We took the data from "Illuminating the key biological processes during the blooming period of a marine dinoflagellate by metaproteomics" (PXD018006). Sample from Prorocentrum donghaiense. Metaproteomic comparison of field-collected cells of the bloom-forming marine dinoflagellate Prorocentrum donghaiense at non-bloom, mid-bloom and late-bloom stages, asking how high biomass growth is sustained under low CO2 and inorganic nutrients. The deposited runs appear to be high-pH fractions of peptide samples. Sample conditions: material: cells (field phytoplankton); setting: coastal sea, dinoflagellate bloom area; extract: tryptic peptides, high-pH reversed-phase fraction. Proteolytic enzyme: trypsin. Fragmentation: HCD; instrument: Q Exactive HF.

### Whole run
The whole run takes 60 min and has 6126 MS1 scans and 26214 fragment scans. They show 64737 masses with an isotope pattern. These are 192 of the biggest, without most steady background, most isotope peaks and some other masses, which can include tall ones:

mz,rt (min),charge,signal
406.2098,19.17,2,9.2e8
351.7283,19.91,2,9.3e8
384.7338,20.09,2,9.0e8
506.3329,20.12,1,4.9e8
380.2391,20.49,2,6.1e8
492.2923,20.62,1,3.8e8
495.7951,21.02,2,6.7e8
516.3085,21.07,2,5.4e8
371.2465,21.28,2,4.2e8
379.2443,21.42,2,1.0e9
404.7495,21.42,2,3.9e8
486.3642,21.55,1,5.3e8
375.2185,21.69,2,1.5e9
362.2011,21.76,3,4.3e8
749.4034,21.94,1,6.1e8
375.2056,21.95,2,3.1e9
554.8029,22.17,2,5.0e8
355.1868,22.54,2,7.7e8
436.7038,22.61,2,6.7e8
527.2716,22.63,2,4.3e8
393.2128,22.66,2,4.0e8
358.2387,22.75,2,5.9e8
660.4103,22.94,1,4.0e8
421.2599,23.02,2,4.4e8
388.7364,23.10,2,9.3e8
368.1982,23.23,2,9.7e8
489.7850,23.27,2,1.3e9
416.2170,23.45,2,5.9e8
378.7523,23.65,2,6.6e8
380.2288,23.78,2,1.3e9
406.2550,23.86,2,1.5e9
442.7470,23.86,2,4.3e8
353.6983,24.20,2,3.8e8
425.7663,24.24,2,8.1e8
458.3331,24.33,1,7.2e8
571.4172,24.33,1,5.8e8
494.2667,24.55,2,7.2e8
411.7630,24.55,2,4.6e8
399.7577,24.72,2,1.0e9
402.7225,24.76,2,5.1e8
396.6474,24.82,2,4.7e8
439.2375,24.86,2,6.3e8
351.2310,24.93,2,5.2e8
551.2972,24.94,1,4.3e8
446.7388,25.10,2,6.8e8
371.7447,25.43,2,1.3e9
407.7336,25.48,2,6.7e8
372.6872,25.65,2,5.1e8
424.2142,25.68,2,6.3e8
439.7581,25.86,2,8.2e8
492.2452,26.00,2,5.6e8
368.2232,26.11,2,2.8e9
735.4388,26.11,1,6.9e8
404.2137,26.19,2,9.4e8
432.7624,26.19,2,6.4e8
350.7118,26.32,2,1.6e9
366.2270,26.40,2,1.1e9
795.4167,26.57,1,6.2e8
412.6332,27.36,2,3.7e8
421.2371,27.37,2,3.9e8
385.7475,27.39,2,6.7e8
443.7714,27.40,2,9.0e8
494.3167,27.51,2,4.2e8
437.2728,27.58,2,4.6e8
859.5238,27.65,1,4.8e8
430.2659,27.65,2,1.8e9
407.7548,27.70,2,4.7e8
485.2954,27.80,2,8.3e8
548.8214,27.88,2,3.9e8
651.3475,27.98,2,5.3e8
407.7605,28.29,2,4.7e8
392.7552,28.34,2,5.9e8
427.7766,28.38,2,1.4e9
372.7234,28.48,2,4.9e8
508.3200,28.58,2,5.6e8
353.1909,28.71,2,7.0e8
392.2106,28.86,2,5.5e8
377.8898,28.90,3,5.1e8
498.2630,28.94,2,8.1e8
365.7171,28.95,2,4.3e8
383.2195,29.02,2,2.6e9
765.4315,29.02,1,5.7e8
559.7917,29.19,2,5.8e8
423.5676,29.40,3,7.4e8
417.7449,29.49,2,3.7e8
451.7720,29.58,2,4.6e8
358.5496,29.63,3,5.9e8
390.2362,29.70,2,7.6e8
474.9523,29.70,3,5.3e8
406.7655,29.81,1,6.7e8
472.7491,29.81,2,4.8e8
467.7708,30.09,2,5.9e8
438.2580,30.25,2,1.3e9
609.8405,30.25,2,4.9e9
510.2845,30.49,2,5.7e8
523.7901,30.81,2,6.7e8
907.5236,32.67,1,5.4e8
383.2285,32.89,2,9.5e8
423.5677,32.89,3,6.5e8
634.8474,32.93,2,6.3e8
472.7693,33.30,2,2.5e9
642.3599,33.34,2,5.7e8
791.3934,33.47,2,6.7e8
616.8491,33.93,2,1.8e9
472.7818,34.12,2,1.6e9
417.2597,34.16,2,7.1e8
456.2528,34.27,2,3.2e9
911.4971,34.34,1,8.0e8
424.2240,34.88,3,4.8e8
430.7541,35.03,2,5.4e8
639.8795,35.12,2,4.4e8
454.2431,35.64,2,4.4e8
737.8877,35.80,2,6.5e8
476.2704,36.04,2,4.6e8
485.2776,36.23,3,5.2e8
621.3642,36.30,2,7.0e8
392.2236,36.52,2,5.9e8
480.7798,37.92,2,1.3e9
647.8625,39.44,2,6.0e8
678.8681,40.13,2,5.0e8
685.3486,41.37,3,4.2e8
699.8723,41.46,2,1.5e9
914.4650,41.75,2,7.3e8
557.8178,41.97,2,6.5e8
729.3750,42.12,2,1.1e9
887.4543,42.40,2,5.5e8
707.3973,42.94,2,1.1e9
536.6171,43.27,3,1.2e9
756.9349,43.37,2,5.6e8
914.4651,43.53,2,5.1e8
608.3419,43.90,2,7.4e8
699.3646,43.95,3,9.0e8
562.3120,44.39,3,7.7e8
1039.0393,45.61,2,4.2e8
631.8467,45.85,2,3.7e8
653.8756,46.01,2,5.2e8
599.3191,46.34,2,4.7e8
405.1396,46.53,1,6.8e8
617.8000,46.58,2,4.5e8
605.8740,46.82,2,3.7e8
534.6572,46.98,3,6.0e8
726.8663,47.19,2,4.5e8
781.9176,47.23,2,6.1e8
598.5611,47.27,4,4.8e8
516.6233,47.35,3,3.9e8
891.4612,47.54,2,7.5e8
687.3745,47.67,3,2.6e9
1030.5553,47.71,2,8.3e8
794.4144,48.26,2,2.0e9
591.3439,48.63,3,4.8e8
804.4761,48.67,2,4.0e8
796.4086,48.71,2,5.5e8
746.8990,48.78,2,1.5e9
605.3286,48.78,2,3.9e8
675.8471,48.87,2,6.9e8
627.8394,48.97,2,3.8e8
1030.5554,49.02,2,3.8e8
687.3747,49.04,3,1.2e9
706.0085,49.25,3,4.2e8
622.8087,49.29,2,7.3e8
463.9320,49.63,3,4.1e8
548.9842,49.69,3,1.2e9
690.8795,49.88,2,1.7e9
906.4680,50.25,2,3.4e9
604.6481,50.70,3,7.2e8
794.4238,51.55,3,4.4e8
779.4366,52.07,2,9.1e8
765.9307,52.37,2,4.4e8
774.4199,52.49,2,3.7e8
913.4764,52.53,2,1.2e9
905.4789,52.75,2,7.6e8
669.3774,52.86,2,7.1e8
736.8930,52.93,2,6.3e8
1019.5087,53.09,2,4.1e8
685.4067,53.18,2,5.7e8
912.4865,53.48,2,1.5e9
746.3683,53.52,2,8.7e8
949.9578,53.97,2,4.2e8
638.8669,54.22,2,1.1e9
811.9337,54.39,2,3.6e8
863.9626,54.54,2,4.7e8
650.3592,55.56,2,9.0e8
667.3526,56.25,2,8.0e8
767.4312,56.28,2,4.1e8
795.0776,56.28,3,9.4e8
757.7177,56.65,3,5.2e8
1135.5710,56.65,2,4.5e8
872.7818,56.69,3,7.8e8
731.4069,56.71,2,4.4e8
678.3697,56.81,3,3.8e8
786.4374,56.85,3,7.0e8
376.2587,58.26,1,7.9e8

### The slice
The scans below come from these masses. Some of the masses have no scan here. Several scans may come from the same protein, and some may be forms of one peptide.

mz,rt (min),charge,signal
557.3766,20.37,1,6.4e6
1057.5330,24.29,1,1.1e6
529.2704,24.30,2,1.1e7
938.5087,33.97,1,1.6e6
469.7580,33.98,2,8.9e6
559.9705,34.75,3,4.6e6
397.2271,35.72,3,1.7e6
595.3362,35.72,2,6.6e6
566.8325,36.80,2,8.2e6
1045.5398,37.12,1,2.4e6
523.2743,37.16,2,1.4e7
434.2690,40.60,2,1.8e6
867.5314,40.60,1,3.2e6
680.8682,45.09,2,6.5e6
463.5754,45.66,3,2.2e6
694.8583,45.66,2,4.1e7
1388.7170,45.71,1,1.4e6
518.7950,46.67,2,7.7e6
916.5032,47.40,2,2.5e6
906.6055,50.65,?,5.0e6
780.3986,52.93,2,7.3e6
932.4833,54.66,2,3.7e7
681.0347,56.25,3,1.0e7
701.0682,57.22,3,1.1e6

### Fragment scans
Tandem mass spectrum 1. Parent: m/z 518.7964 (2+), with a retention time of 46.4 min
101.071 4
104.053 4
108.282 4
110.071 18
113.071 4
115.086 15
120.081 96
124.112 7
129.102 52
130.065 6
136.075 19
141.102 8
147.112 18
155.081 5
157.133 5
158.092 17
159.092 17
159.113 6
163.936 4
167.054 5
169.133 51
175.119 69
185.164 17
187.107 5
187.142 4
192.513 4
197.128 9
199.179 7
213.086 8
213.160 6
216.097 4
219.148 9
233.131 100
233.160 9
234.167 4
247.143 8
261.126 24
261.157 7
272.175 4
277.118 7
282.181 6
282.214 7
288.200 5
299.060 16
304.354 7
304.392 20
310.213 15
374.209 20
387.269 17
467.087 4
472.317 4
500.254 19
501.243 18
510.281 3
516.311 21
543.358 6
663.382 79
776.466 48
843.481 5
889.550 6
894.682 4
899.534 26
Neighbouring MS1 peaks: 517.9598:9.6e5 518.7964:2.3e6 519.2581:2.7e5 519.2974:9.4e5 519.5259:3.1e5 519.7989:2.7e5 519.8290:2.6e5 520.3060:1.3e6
Peptide candidates:
#1 M[+15.9949]LIFEVLR [99%]
Fragment matches: 175.119: y1, 288.200: y2, 387.269: y3, 516.311: y4, 663.382: y5, 776.466: y6, 889.550: y7, 261.126: b2, 374.209: b3, 158.092: y1-17, 197.128: b2-64, 310.213: b3-64, 233.131: a2, 510.281: prec-17^2, 185.164: int(VL-28), 213.160: int(VL), 261.157: int(IF), 277.118: int(FE), 104.053: immonium M, 120.081: immonium F

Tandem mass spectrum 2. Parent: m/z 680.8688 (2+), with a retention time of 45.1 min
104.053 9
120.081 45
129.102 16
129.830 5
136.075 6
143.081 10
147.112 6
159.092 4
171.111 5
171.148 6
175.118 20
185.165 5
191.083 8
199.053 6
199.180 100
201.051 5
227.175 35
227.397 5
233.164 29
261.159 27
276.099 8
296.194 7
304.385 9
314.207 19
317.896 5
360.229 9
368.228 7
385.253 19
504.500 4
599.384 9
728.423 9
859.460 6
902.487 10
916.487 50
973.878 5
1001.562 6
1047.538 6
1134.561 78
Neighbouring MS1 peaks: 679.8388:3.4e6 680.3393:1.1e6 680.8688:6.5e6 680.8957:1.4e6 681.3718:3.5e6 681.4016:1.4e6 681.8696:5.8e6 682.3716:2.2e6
Peptide candidates:
#1 LISMGMETLPLR [99%]
Fragment matches: 175.118: y1, 385.253: y3, 599.384: y5, 728.423: y6, 859.460: y7, 916.487: y8, 1047.538: y9, 1134.561: y10, 227.175: b2, 314.207: b3, 368.228: y3-17, 296.194: b3-18, 199.180: a2, 276.099: int(SMG), 104.053: immonium M

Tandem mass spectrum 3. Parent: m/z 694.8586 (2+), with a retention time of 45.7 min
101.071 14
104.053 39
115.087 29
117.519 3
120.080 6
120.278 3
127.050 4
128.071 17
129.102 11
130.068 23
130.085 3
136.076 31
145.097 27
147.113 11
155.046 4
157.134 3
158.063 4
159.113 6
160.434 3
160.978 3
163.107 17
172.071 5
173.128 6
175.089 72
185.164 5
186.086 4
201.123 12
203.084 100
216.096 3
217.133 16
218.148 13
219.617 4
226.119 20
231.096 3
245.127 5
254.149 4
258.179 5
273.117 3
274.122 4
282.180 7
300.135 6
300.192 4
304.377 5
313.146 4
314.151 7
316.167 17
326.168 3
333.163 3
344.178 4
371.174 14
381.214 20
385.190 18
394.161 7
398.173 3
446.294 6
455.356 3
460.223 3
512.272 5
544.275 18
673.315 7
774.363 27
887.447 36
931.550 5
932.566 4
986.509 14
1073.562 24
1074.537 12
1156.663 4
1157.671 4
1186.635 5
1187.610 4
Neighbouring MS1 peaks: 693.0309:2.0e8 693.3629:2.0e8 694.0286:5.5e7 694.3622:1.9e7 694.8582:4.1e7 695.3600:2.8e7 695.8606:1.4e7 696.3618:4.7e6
Peptide candidates:
#1 MALSVLTEYYAK [99%]
Fragment matches: 147.113: y1, 218.148: y2, 381.214: y3, 544.275: y4, 673.315: y5, 774.363: y6, 887.447: y7, 986.509: y8, 1073.562: y9, 1186.635: y10, 203.084: b2, 316.167: b3, 129.102: y1-18, 130.085: y1-17, 201.123: y2-17, 385.190: b4-18, 175.089: a2, 231.096: int(TE), 282.180: int(LSV-18), 300.192: int(LSV), 326.168: int(LTE-18), 344.178: int(LTE), 394.161: int(TEY), 398.173: int(YYA), 104.053: immonium M, 136.076: immonium Y

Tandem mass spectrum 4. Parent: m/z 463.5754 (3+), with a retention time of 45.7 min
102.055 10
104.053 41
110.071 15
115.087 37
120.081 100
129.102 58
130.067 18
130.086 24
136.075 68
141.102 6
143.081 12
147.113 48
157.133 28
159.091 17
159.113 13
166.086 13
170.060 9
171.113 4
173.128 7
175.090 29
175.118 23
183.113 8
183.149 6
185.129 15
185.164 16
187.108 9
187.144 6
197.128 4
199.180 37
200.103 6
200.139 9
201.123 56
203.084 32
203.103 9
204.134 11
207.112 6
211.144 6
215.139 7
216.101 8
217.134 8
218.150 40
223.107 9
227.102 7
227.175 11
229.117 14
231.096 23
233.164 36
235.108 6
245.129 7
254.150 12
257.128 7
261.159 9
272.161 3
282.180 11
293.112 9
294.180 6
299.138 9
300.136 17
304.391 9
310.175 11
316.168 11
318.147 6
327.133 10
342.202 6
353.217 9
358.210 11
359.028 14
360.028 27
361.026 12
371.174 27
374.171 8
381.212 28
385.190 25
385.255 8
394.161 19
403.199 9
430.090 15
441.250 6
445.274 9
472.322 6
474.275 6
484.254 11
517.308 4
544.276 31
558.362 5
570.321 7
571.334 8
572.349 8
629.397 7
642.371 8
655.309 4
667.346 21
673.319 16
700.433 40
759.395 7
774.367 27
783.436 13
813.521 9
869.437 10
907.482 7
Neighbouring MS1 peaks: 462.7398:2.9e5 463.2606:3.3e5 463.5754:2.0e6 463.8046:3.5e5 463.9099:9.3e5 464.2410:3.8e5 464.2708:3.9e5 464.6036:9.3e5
The same neutral mass as scan 3, in a different charge state and at about the same time. Shared peaks include that scan's b2, b3, y1, y2, y3, y4, y5 and y6.
Peptide candidates:
#1 MALSVLTEYYAK [99%]
Fragment matches: 147.113: y1, 218.150: y2, 381.212: y3, 544.276: y4, 673.319: y5, 774.367: y6, 203.084: b2, 316.168: b3, 403.199: b4, 129.102: y1-18, 130.086: y1-17, 200.139: y2-18, 201.123: y2-17, 655.309: y5-18, 869.437: y7-18, 385.190: b4-18, 484.254: b5-18, 175.090: a2, 254.150: int(ALS-18), 272.161: int(ALS), 394.161: int(TEY), 102.055: immonium E, 104.053: immonium M, 136.075: immonium Y

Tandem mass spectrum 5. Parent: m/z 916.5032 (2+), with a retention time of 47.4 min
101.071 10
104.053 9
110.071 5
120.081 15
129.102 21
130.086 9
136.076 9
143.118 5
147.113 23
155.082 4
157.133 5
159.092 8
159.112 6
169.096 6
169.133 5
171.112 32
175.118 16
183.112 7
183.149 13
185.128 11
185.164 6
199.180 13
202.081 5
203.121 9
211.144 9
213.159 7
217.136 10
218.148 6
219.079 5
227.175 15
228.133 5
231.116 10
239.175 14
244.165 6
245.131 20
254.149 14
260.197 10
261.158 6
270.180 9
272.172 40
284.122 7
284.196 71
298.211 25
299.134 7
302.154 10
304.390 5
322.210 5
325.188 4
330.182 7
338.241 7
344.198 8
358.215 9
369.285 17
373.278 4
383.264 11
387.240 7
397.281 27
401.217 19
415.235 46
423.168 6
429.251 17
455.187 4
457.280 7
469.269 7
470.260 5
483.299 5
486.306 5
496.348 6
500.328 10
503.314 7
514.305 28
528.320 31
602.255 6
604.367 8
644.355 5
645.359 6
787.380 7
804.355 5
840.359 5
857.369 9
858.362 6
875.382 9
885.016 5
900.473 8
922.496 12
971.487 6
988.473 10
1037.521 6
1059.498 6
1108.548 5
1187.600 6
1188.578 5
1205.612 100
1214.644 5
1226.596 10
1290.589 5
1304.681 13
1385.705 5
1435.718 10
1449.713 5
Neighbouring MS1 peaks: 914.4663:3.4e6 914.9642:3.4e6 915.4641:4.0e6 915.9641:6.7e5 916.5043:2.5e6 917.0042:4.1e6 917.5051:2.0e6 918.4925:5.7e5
Peptide candidates:
#1 VALIMVPADGNFTTAIAK [99%]
Fragment matches: 147.113: y1, 218.148: y2, 503.314: y5, 604.367: y6, 922.496: y9, 1037.521: y10, 1205.612: y12, 1304.681: y13, 1435.718: y14, 171.112: b2, 284.196: b3, 397.281: b4, 528.320: b5, 129.102: y1-18, 130.086: y1-17, 1187.600: y12-18, 1188.578: y12-17, 143.118: a2, 369.285: a4, 500.328: a5, 284.122: int(PAD), 298.211: int(ALI), 344.198: int(IMV), 358.215: int(LIM), 429.251: int(ALIM), 455.187: int(PADGN), 457.280: int(LIMV), 602.255: int(PADGNF), 104.053: immonium M, 120.081: immonium F

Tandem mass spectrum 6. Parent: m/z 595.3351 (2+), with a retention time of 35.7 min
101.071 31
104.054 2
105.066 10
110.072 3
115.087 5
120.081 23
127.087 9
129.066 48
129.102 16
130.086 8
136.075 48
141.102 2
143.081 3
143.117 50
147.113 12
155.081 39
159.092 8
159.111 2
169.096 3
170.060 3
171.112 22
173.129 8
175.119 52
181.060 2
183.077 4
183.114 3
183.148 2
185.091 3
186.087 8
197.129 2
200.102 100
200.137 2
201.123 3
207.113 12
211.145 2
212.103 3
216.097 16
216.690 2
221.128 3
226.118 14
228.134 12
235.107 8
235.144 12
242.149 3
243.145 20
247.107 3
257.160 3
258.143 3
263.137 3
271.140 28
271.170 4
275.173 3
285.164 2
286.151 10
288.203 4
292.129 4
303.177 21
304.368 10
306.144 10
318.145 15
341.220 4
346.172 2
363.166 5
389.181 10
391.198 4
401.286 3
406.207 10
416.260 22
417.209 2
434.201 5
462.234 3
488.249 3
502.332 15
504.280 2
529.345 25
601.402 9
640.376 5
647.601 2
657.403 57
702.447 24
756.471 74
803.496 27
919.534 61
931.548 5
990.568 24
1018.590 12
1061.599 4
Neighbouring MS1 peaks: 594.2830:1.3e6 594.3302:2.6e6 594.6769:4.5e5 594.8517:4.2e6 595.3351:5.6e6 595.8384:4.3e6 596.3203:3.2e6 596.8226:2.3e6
Peptide candidates:
#1 GAAAYVQLIQR [99%]
Fragment matches: 175.119: y1, 303.177: y2, 416.260: y3, 529.345: y4, 657.403: y5, 756.471: y6, 919.534: y7, 990.568: y8, 1061.599: y9, 129.066: b2, 200.102: b3, 271.140: b4, 434.201: b5, 285.164: y2-18, 286.151: y2-17, 640.376: y5-17, 101.071: a2, 243.145: a4, 406.207: a5, 115.087: int(AA-28), 143.081: int(AA), 207.113: int(AY-28), 228.134: int(VQ), 235.107: int(AY), 235.144: int(YV-28), 242.149: int(QL), 263.137: int(YV), 306.144: int(AAY), 341.220: int(VQL), 391.198: int(YVQ), 462.234: int(AYVQ), 504.280: int(YVQL), 136.075: immonium Y

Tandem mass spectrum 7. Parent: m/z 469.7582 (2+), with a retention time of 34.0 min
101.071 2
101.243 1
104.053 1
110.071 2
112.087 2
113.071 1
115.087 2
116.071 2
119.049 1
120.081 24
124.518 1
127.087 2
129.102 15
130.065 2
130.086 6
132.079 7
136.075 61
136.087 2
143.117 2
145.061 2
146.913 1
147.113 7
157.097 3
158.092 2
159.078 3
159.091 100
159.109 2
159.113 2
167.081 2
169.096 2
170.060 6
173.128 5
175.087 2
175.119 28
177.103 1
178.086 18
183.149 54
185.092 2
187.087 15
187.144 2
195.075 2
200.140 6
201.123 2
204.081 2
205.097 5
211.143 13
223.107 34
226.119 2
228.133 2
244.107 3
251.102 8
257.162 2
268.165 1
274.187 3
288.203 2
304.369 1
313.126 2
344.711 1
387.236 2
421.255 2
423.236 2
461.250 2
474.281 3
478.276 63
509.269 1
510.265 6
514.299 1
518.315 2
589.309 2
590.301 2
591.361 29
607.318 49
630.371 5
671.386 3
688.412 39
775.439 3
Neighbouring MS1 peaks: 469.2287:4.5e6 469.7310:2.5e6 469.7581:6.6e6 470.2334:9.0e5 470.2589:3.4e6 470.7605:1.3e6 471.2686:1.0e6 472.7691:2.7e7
Peptide candidates:
#1 YSPIGFVR [99%]
Fragment matches: 175.119: y1, 274.187: y2, 421.255: y3, 478.276: y4, 591.361: y5, 688.412: y6, 344.711: y6^2, 775.439: y7, 251.102: b2, 158.092: y1-17, 257.162: y2-17, 671.386: y6-17, 223.107: a2, 157.097: int(SP-28), 167.081: int(SP-18), 177.103: int(GF-28), 183.149: int(PI-28), 185.092: int(SP), 205.097: int(GF), 211.143: int(PI), 268.165: int(PIG), 514.299: int(PIGFV), 112.087: immonium R-17, 120.081: immonium F, 136.075: immonium Y

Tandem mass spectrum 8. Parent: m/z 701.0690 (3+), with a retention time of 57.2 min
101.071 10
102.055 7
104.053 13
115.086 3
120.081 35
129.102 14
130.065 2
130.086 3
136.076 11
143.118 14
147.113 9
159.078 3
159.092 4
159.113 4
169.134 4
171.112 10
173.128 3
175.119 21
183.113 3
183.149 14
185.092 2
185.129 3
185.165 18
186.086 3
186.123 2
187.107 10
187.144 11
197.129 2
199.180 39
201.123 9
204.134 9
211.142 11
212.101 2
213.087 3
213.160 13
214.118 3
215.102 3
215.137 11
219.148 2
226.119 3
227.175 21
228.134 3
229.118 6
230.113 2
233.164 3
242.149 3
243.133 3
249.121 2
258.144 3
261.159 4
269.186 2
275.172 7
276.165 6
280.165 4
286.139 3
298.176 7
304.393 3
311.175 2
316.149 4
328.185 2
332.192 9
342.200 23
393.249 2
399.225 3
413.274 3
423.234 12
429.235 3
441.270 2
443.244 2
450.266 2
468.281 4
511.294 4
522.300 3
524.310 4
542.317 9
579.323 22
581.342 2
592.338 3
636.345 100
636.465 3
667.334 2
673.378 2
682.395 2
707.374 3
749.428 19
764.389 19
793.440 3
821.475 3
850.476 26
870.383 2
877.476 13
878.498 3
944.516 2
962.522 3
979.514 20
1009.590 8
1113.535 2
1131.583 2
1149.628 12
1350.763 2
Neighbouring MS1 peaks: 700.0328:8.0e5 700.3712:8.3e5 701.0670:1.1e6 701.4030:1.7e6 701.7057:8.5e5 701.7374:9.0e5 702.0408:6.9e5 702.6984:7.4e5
Peptide candidates:
#1 LLDVTPLSLGIETLGGVFTR [99%]
Fragment matches: 175.119: y1, 276.165: y2, 423.234: y3, 522.300: y4, 579.323: y5, 636.345: y6, 749.428: y7, 850.476: y8, 979.514: y9, 1149.628: y11, 227.175: b2, 342.200: b3, 441.270: b4, 542.317: b5, 1009.590: b10, 524.310: b5-18, 821.475: b8-18, 199.180: a2, 413.274: a4, 143.118: int(LG-28), 171.112: int(LG), 173.128: int(VT-28), 183.113: int(VT-18), 183.149: int(PL-28), 187.107: int(DV-28), 187.144: int(TL-28), 197.129: int(TL-18), 201.123: int(VT), 211.142: int(PL), 214.118: int(GGV), 215.102: int(DV), 215.137: int(TL), 228.134: int(LGG), 229.118: int(LD), 243.133: int(IE), 249.121: int(FT), 258.144: int(SLG), 280.165: int(VTP-18), 298.176: int(VTP), 316.149: int(DVT), 328.185: int(LDV), 399.225: int(TPLS), 429.235: int(LDVT), 468.281: int(PLSLG), 102.055: immonium E, 120.081: immonium F

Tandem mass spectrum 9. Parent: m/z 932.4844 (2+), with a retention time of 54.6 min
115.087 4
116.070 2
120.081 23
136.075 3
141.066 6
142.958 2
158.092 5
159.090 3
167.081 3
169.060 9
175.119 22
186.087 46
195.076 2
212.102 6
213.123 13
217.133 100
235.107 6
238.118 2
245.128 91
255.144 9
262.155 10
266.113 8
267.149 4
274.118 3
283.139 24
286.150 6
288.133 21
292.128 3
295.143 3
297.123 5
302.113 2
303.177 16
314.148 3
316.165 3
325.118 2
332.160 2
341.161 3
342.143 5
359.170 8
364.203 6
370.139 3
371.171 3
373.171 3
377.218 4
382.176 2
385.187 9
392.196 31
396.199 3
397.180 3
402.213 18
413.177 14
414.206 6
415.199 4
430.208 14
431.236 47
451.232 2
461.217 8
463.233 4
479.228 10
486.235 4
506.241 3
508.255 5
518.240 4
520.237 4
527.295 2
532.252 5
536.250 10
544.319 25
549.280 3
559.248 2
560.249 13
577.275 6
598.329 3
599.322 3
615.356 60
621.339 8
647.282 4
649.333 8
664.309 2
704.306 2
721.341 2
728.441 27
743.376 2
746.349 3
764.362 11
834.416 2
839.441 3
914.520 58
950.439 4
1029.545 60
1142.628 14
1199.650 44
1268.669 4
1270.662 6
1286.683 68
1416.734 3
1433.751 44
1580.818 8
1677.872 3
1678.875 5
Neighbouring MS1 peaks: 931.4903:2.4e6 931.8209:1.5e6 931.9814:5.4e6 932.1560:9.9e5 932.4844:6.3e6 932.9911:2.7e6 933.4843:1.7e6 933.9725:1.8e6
Peptide candidates:
#1 ANPFFSGIDWIAIQQR picked at isotope +1 [98%]
Fragment matches: 175.119: y1, 303.177: y2, 431.236: y3, 544.319: y4, 615.356: y5, 728.441: y6, 914.520: y7, 1029.545: y8, 1142.628: y9, 1199.650: y10, 1286.683: y11, 1433.751: y12, 1580.818: y13, 1677.872: y14, 839.441: y14^2, 186.087: b2, 283.139: b3, 430.208: b4, 577.275: b5, 664.309: b6, 834.416: b8, 286.150: y2-17, 414.206: y3-17, 527.295: y4-17, 598.329: y5-17, 1268.669: y11-18, 1416.734: y12-17, 169.060: b2-17, 266.113: b3-17, 413.177: b4-17, 560.249: b5-17, 647.282: b6-17, 704.306: b7-17, 158.092: a2, 255.144: a3, 402.213: a4, 549.280: a5, 212.102: int(NP), 217.133: int(PF-28), 235.107: int(FS), 245.128: int(PF), 267.149: int(FF-28), 274.118: int(DW-28), 292.128: int(FSG), 295.143: int(FF), 302.113: int(DW), 359.170: int(NPF), 373.171: int(SGID), 382.176: int(FFS), 392.196: int(PFF), 415.199: int(IDW), 479.228: int(PFFS), 486.235: int(DWIA), 506.241: int(NPFF), 536.250: int(PFFSG), 649.333: int(PFFSGI), 120.081: immonium F, 159.090: immonium W, 1678.875: y14+i

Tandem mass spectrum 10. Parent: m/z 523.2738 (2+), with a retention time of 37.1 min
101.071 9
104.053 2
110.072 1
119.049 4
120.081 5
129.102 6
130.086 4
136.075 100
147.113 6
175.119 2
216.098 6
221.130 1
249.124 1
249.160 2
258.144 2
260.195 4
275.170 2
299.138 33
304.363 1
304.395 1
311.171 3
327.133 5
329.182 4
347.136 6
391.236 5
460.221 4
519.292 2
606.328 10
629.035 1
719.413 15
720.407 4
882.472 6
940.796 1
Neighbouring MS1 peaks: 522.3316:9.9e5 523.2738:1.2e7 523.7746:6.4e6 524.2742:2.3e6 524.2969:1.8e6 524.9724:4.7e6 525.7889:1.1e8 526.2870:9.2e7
Peptide candidates:
#1 YYISQMLK [99%]
Fragment matches: 147.113: y1, 260.195: y2, 391.236: y3, 519.292: y4, 606.328: y5, 719.413: y6, 882.472: y7, 327.133: b2, 129.102: y1-18, 130.086: y1-17, 299.138: a2, 216.098: int(SQ), 311.171: int(ISQ-18), 329.182: int(ISQ), 347.136: int(SQM), 460.221: int(ISQM), 101.071: immonium Q, 104.053: immonium M, 136.075: immonium Y

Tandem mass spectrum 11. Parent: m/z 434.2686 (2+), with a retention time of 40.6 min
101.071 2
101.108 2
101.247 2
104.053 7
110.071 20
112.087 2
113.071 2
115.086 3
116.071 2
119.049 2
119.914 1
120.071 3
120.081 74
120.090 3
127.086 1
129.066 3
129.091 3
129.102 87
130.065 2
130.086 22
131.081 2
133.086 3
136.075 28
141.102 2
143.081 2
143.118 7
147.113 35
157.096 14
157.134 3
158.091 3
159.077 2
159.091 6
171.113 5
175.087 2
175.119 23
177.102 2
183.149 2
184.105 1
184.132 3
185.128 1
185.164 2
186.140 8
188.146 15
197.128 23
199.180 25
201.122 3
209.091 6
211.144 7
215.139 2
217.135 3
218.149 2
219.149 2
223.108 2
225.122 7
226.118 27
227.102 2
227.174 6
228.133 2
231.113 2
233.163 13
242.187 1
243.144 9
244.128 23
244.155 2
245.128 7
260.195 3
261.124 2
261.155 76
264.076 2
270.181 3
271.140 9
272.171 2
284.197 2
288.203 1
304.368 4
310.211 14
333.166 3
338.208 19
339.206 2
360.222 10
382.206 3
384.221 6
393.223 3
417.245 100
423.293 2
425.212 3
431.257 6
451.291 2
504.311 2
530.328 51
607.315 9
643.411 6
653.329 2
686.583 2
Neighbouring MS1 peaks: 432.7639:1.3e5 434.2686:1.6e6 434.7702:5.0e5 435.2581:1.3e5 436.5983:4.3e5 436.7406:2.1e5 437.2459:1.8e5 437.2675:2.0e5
Peptide candidates:
#1 [-17.0265]-QIIIGVNK [99%]
Fragment matches: 147.113: y1, 261.155: y2, 360.222: y3, 417.245: y4, 530.328: y5, 643.411: y6, 225.122: b2, 338.208: b3, 451.291: b4, 129.102: y1-18, 130.086: y1-17, 243.144: y2-18, 244.128: y2-17, 197.128: a2, 310.211: a3, 423.293: a4, 143.118: int(IG-28), 157.096: int(GV), 171.113: int(IG), 199.180: int(II-28), 227.174: int(II), 270.181: int(IGV), 271.140: int(GVN), 284.197: int(IIG), 384.221: int(IGVN), 101.071: immonium Q, 101.108: immonium K

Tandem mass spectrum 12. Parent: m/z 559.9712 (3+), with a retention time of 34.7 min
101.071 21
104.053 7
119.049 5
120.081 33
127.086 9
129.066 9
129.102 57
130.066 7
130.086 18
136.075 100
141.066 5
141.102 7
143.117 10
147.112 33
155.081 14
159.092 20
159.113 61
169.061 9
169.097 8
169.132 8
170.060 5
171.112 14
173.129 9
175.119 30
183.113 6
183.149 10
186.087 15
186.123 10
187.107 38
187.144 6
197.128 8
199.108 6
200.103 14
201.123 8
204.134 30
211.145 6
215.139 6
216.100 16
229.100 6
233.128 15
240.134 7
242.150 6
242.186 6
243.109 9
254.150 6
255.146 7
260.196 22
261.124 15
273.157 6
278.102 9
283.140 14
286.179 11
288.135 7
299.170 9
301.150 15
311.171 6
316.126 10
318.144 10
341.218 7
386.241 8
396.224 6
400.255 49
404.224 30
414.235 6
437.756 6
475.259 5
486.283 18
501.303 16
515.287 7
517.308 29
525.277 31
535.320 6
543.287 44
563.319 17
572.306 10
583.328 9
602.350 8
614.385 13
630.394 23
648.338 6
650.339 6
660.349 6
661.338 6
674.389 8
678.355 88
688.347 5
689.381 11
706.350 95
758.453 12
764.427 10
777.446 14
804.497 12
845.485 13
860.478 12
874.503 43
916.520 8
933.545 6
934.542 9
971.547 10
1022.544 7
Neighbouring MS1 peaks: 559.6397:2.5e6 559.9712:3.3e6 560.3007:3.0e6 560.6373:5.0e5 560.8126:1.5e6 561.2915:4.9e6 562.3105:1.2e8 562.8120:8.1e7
Peptide candidates:
#1 RGELSYPPYITPVGK picked at isotope +1 [99%]
Fragment matches: 147.112: y1, 204.134: y2, 400.255: y4, 501.303: y5, 614.385: y6, 777.446: y7, 874.503: y8, 437.756: y8^2, 971.547: y9, 486.283: y9^2, 543.287: b5, 706.350: b6, 129.102: y1-18, 130.086: y1-17, 186.123: y2-18, 187.107: y2-17, 286.179: y3-17, 242.150: y5-18^2, 525.277: b5-18, 688.347: b6-18, 678.355: a6, 254.150: int(PVG), 572.306: int(PPYIT), 136.075: immonium Y

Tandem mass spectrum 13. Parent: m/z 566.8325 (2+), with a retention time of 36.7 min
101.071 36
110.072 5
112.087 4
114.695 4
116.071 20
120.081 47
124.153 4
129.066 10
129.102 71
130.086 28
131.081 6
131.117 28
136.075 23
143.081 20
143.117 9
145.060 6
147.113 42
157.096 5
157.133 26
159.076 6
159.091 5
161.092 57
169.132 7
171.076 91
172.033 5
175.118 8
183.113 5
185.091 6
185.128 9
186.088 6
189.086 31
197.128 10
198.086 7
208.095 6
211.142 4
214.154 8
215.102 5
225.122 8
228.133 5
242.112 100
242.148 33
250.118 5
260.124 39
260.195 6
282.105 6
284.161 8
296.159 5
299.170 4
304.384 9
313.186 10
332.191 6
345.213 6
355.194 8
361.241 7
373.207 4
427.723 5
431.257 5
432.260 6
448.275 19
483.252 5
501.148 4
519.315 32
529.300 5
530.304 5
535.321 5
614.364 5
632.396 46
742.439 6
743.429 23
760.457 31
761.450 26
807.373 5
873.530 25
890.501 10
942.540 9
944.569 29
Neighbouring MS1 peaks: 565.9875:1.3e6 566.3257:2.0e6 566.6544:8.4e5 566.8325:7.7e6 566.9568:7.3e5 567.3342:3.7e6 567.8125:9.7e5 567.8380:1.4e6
Peptide candidates:
#1 TSALQLASTLK [99%]
Fragment matches: 147.113: y1, 260.195: y2, 361.241: y3, 448.275: y4, 519.315: y5, 632.396: y6, 760.457: y7, 873.530: y8, 944.569: y9, 189.086: b2, 260.124: b3, 373.207: b4, 129.102: y1-18, 130.086: y1-17, 431.257: y4-17, 742.439: y7-18, 743.429: y7-17, 171.076: b2-18, 242.112: b3-18, 355.194: b4-18, 483.252: b5-18, 161.092: a2, 345.213: a4, 131.081: int(SA-28), 157.133: int(AL-28), 159.076: int(SA), 185.128: int(AL), 214.154: int(LQ-28), 242.148: int(LQ), 313.186: int(ALQ), 101.071: immonium Q

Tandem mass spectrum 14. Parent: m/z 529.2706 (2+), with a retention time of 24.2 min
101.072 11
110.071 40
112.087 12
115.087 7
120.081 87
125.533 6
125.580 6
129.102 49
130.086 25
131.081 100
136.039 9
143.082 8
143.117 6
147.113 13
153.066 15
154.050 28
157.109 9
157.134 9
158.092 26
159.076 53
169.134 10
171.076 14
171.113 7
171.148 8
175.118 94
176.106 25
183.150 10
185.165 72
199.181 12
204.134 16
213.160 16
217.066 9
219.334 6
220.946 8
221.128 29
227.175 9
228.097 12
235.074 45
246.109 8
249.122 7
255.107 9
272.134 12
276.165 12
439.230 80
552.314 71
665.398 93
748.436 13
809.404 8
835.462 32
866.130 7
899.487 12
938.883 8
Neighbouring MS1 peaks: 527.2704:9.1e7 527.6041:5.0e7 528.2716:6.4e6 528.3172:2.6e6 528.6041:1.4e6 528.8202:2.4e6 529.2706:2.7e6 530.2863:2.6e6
Peptide candidates:
#1 SASM[+15.9949]LIYTR [99%]
Fragment matches: 175.118: y1, 276.165: y2, 439.230: y3, 552.314: y4, 665.398: y5, 159.076: b2, 246.109: b3, 157.109: y1-18, 158.092: y1-17, 748.436: y6-64, 835.462: y7-64, 228.097: b3-18, 131.081: a2, 199.181: int(LI-28), 217.066: int(SM[+15.9949]-18), 227.175: int(LI), 235.074: int(SM[+15.9949]), 112.087: immonium R-17

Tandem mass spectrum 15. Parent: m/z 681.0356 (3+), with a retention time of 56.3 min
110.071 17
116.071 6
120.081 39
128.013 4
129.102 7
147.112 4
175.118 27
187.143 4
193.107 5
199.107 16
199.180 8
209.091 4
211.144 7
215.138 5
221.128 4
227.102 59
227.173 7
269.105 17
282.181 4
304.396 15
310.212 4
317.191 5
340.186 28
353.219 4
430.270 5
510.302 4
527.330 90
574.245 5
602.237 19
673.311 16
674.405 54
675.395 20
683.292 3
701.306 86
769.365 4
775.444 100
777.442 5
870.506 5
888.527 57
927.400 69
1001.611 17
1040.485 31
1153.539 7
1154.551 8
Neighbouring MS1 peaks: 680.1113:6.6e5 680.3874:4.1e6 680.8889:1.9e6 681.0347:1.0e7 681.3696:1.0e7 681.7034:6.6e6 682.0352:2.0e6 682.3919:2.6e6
Peptide candidates:
#1 HMEGFVPELLLTFPLAAR [99%]
Fragment matches: 175.118: y1, 317.191: y3, 527.330: y5, 775.444: y7, 888.527: y8, 1001.611: y9, 269.105: b2, 602.237: b5, 701.306: b6, 927.400: b8, 1040.485: b9, 510.302: y5-17, 683.292: b6-18, 574.245: a5, 673.311: a6, 187.143: int(LT-28), 199.107: int(PE-28), 199.180: int(LL-28), 209.091: int(PE-18), 211.144: int(PL), 215.138: int(LT), 227.102: int(PE), 227.173: int(LL), 282.181: int(PLA), 340.186: int(PEL), 353.219: int(PLAA), 110.071: immonium H, 120.081: immonium F

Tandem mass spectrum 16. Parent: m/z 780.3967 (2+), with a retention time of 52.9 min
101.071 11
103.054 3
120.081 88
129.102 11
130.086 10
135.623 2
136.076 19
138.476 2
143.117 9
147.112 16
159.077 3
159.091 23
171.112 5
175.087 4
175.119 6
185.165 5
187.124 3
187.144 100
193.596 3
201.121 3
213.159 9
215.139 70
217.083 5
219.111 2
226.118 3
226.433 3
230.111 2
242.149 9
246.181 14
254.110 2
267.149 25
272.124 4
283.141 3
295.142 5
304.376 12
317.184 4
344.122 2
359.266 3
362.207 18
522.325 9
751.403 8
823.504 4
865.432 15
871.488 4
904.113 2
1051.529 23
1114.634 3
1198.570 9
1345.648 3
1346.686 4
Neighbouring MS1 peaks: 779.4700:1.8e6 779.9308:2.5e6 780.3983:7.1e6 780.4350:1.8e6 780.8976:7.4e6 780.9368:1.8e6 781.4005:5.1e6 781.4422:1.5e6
Peptide candidates:
#1 TLFFWNNDYIVK [99%]
Fragment matches: 147.112: y1, 246.181: y2, 359.266: y3, 522.325: y4, 751.403: y6, 865.432: y7, 1051.529: y8, 1198.570: y9, 1345.648: y10, 215.139: b2, 362.207: b3, 129.102: y1-18, 130.086: y1-17, 187.144: a2, 185.165: int(IV-28), 213.159: int(IV), 267.149: int(FF-28), 295.142: int(FF), 344.122: int(NND), 120.081: immonium F, 136.076: immonium Y, 159.091: immonium W

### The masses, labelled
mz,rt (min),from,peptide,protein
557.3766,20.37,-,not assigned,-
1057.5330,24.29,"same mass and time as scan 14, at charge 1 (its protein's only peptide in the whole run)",SASM[+15.9949]LIYTR,40S ribosomal protein S25 (A0A7S2X4N9) (rests on one peptide)
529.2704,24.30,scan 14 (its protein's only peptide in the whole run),SASM[+15.9949]LIYTR,40S ribosomal protein S25 (A0A7S2X4N9) (rests on one peptide)
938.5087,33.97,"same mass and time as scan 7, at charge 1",YSPIGFVR,Tr-type G domain-containing protein (A0ABN9TWG1)
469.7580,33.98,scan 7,YSPIGFVR,Tr-type G domain-containing protein (A0ABN9TWG1)
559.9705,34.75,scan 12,RGELSYPPYITPVGK picked at isotope +1,AGC-kinase C-terminal domain-containing protein (A0ABN9VQ07)
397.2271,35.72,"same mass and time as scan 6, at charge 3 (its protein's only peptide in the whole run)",GAAAYVQLIQR,isocitrate lyase (A0A7S2X6M3) (rests on one peptide)
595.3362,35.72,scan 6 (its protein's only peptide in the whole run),GAAAYVQLIQR,isocitrate lyase (A0A7S2X6M3) (rests on one peptide)
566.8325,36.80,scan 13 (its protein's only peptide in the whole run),TSALQLASTLK,Glutamine amidotransferase type-2 domain-containing protein (A0ABN9QGE5) (rests on one peptide)
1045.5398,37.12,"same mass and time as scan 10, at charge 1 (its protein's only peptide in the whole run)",YYISQMLK,Uncharacterized protein (A0ABN9P9J2) (rests on one peptide)
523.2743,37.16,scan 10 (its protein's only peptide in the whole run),YYISQMLK,Uncharacterized protein (A0ABN9P9J2) (rests on one peptide)
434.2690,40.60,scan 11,[-17.0265]-QIIIGVNK,a variant or close relative of Tr-type G domain-containing protein (A0ABN9TWG1)
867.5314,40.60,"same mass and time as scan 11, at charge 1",[-17.0265]-QIIIGVNK,a variant or close relative of Tr-type G domain-containing protein (A0ABN9TWG1)
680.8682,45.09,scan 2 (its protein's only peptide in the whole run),LISMGMETLPLR,O-acetylhomoserine aminocarboxypropyltransferase (A0ABN9S5C9) (rests on one peptide)
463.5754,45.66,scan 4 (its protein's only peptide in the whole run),MALSVLTEYYAK,Uncharacterized protein (A0ABN9SFB4) (rests on one peptide)
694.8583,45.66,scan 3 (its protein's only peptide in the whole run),MALSVLTEYYAK,Uncharacterized protein (A0ABN9SFB4) (rests on one peptide)
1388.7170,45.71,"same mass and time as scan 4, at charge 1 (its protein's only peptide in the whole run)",MALSVLTEYYAK,Uncharacterized protein (A0ABN9SFB4) (rests on one peptide)
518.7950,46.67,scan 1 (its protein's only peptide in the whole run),M[+15.9949]LIFEVLR,PWI domain-containing protein (A0ABN9TIZ8) (rests on one peptide)
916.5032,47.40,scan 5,VALIMVPADGNFTTAIAK,Tr-type G domain-containing protein (A0ABN9TWG1)
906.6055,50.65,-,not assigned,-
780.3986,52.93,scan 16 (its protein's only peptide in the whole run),TLFFWNNDYIVK,Serine/threonine protein phosphatase 2A regulatory subunit (A0ABN9XWL1) (rests on one peptide)
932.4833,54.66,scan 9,ANPFFSGIDWIAIQQR picked at isotope +1,AGC-kinase C-terminal domain-containing protein (A0ABN9VQ07)
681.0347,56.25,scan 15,HMEGFVPELLLTFPLAAR,GOLD domain-containing protein (A0ABN9VWJ3)
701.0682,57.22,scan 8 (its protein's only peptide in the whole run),LLDVTPLSLGIETLGGVFTR,Heat shock protein 70 (A0ABN9XEQ5) (rests on one peptide)

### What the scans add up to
- Scans 5, 7 and 11: 3 peptides of Tr-type G domain-containing protein (PCOR1329_LOCUS42664, A0ABN9TWG1, Prorocentrum cordatum) or of its close relatives.
- Scans 9 and 12: 2 peptides of AGC-kinase C-terminal domain-containing protein (PCOR1329_LOCUS60160, A0ABN9VQ07, Prorocentrum cordatum). These scans cover residues 2-16 and 43-58 of its 115 residues.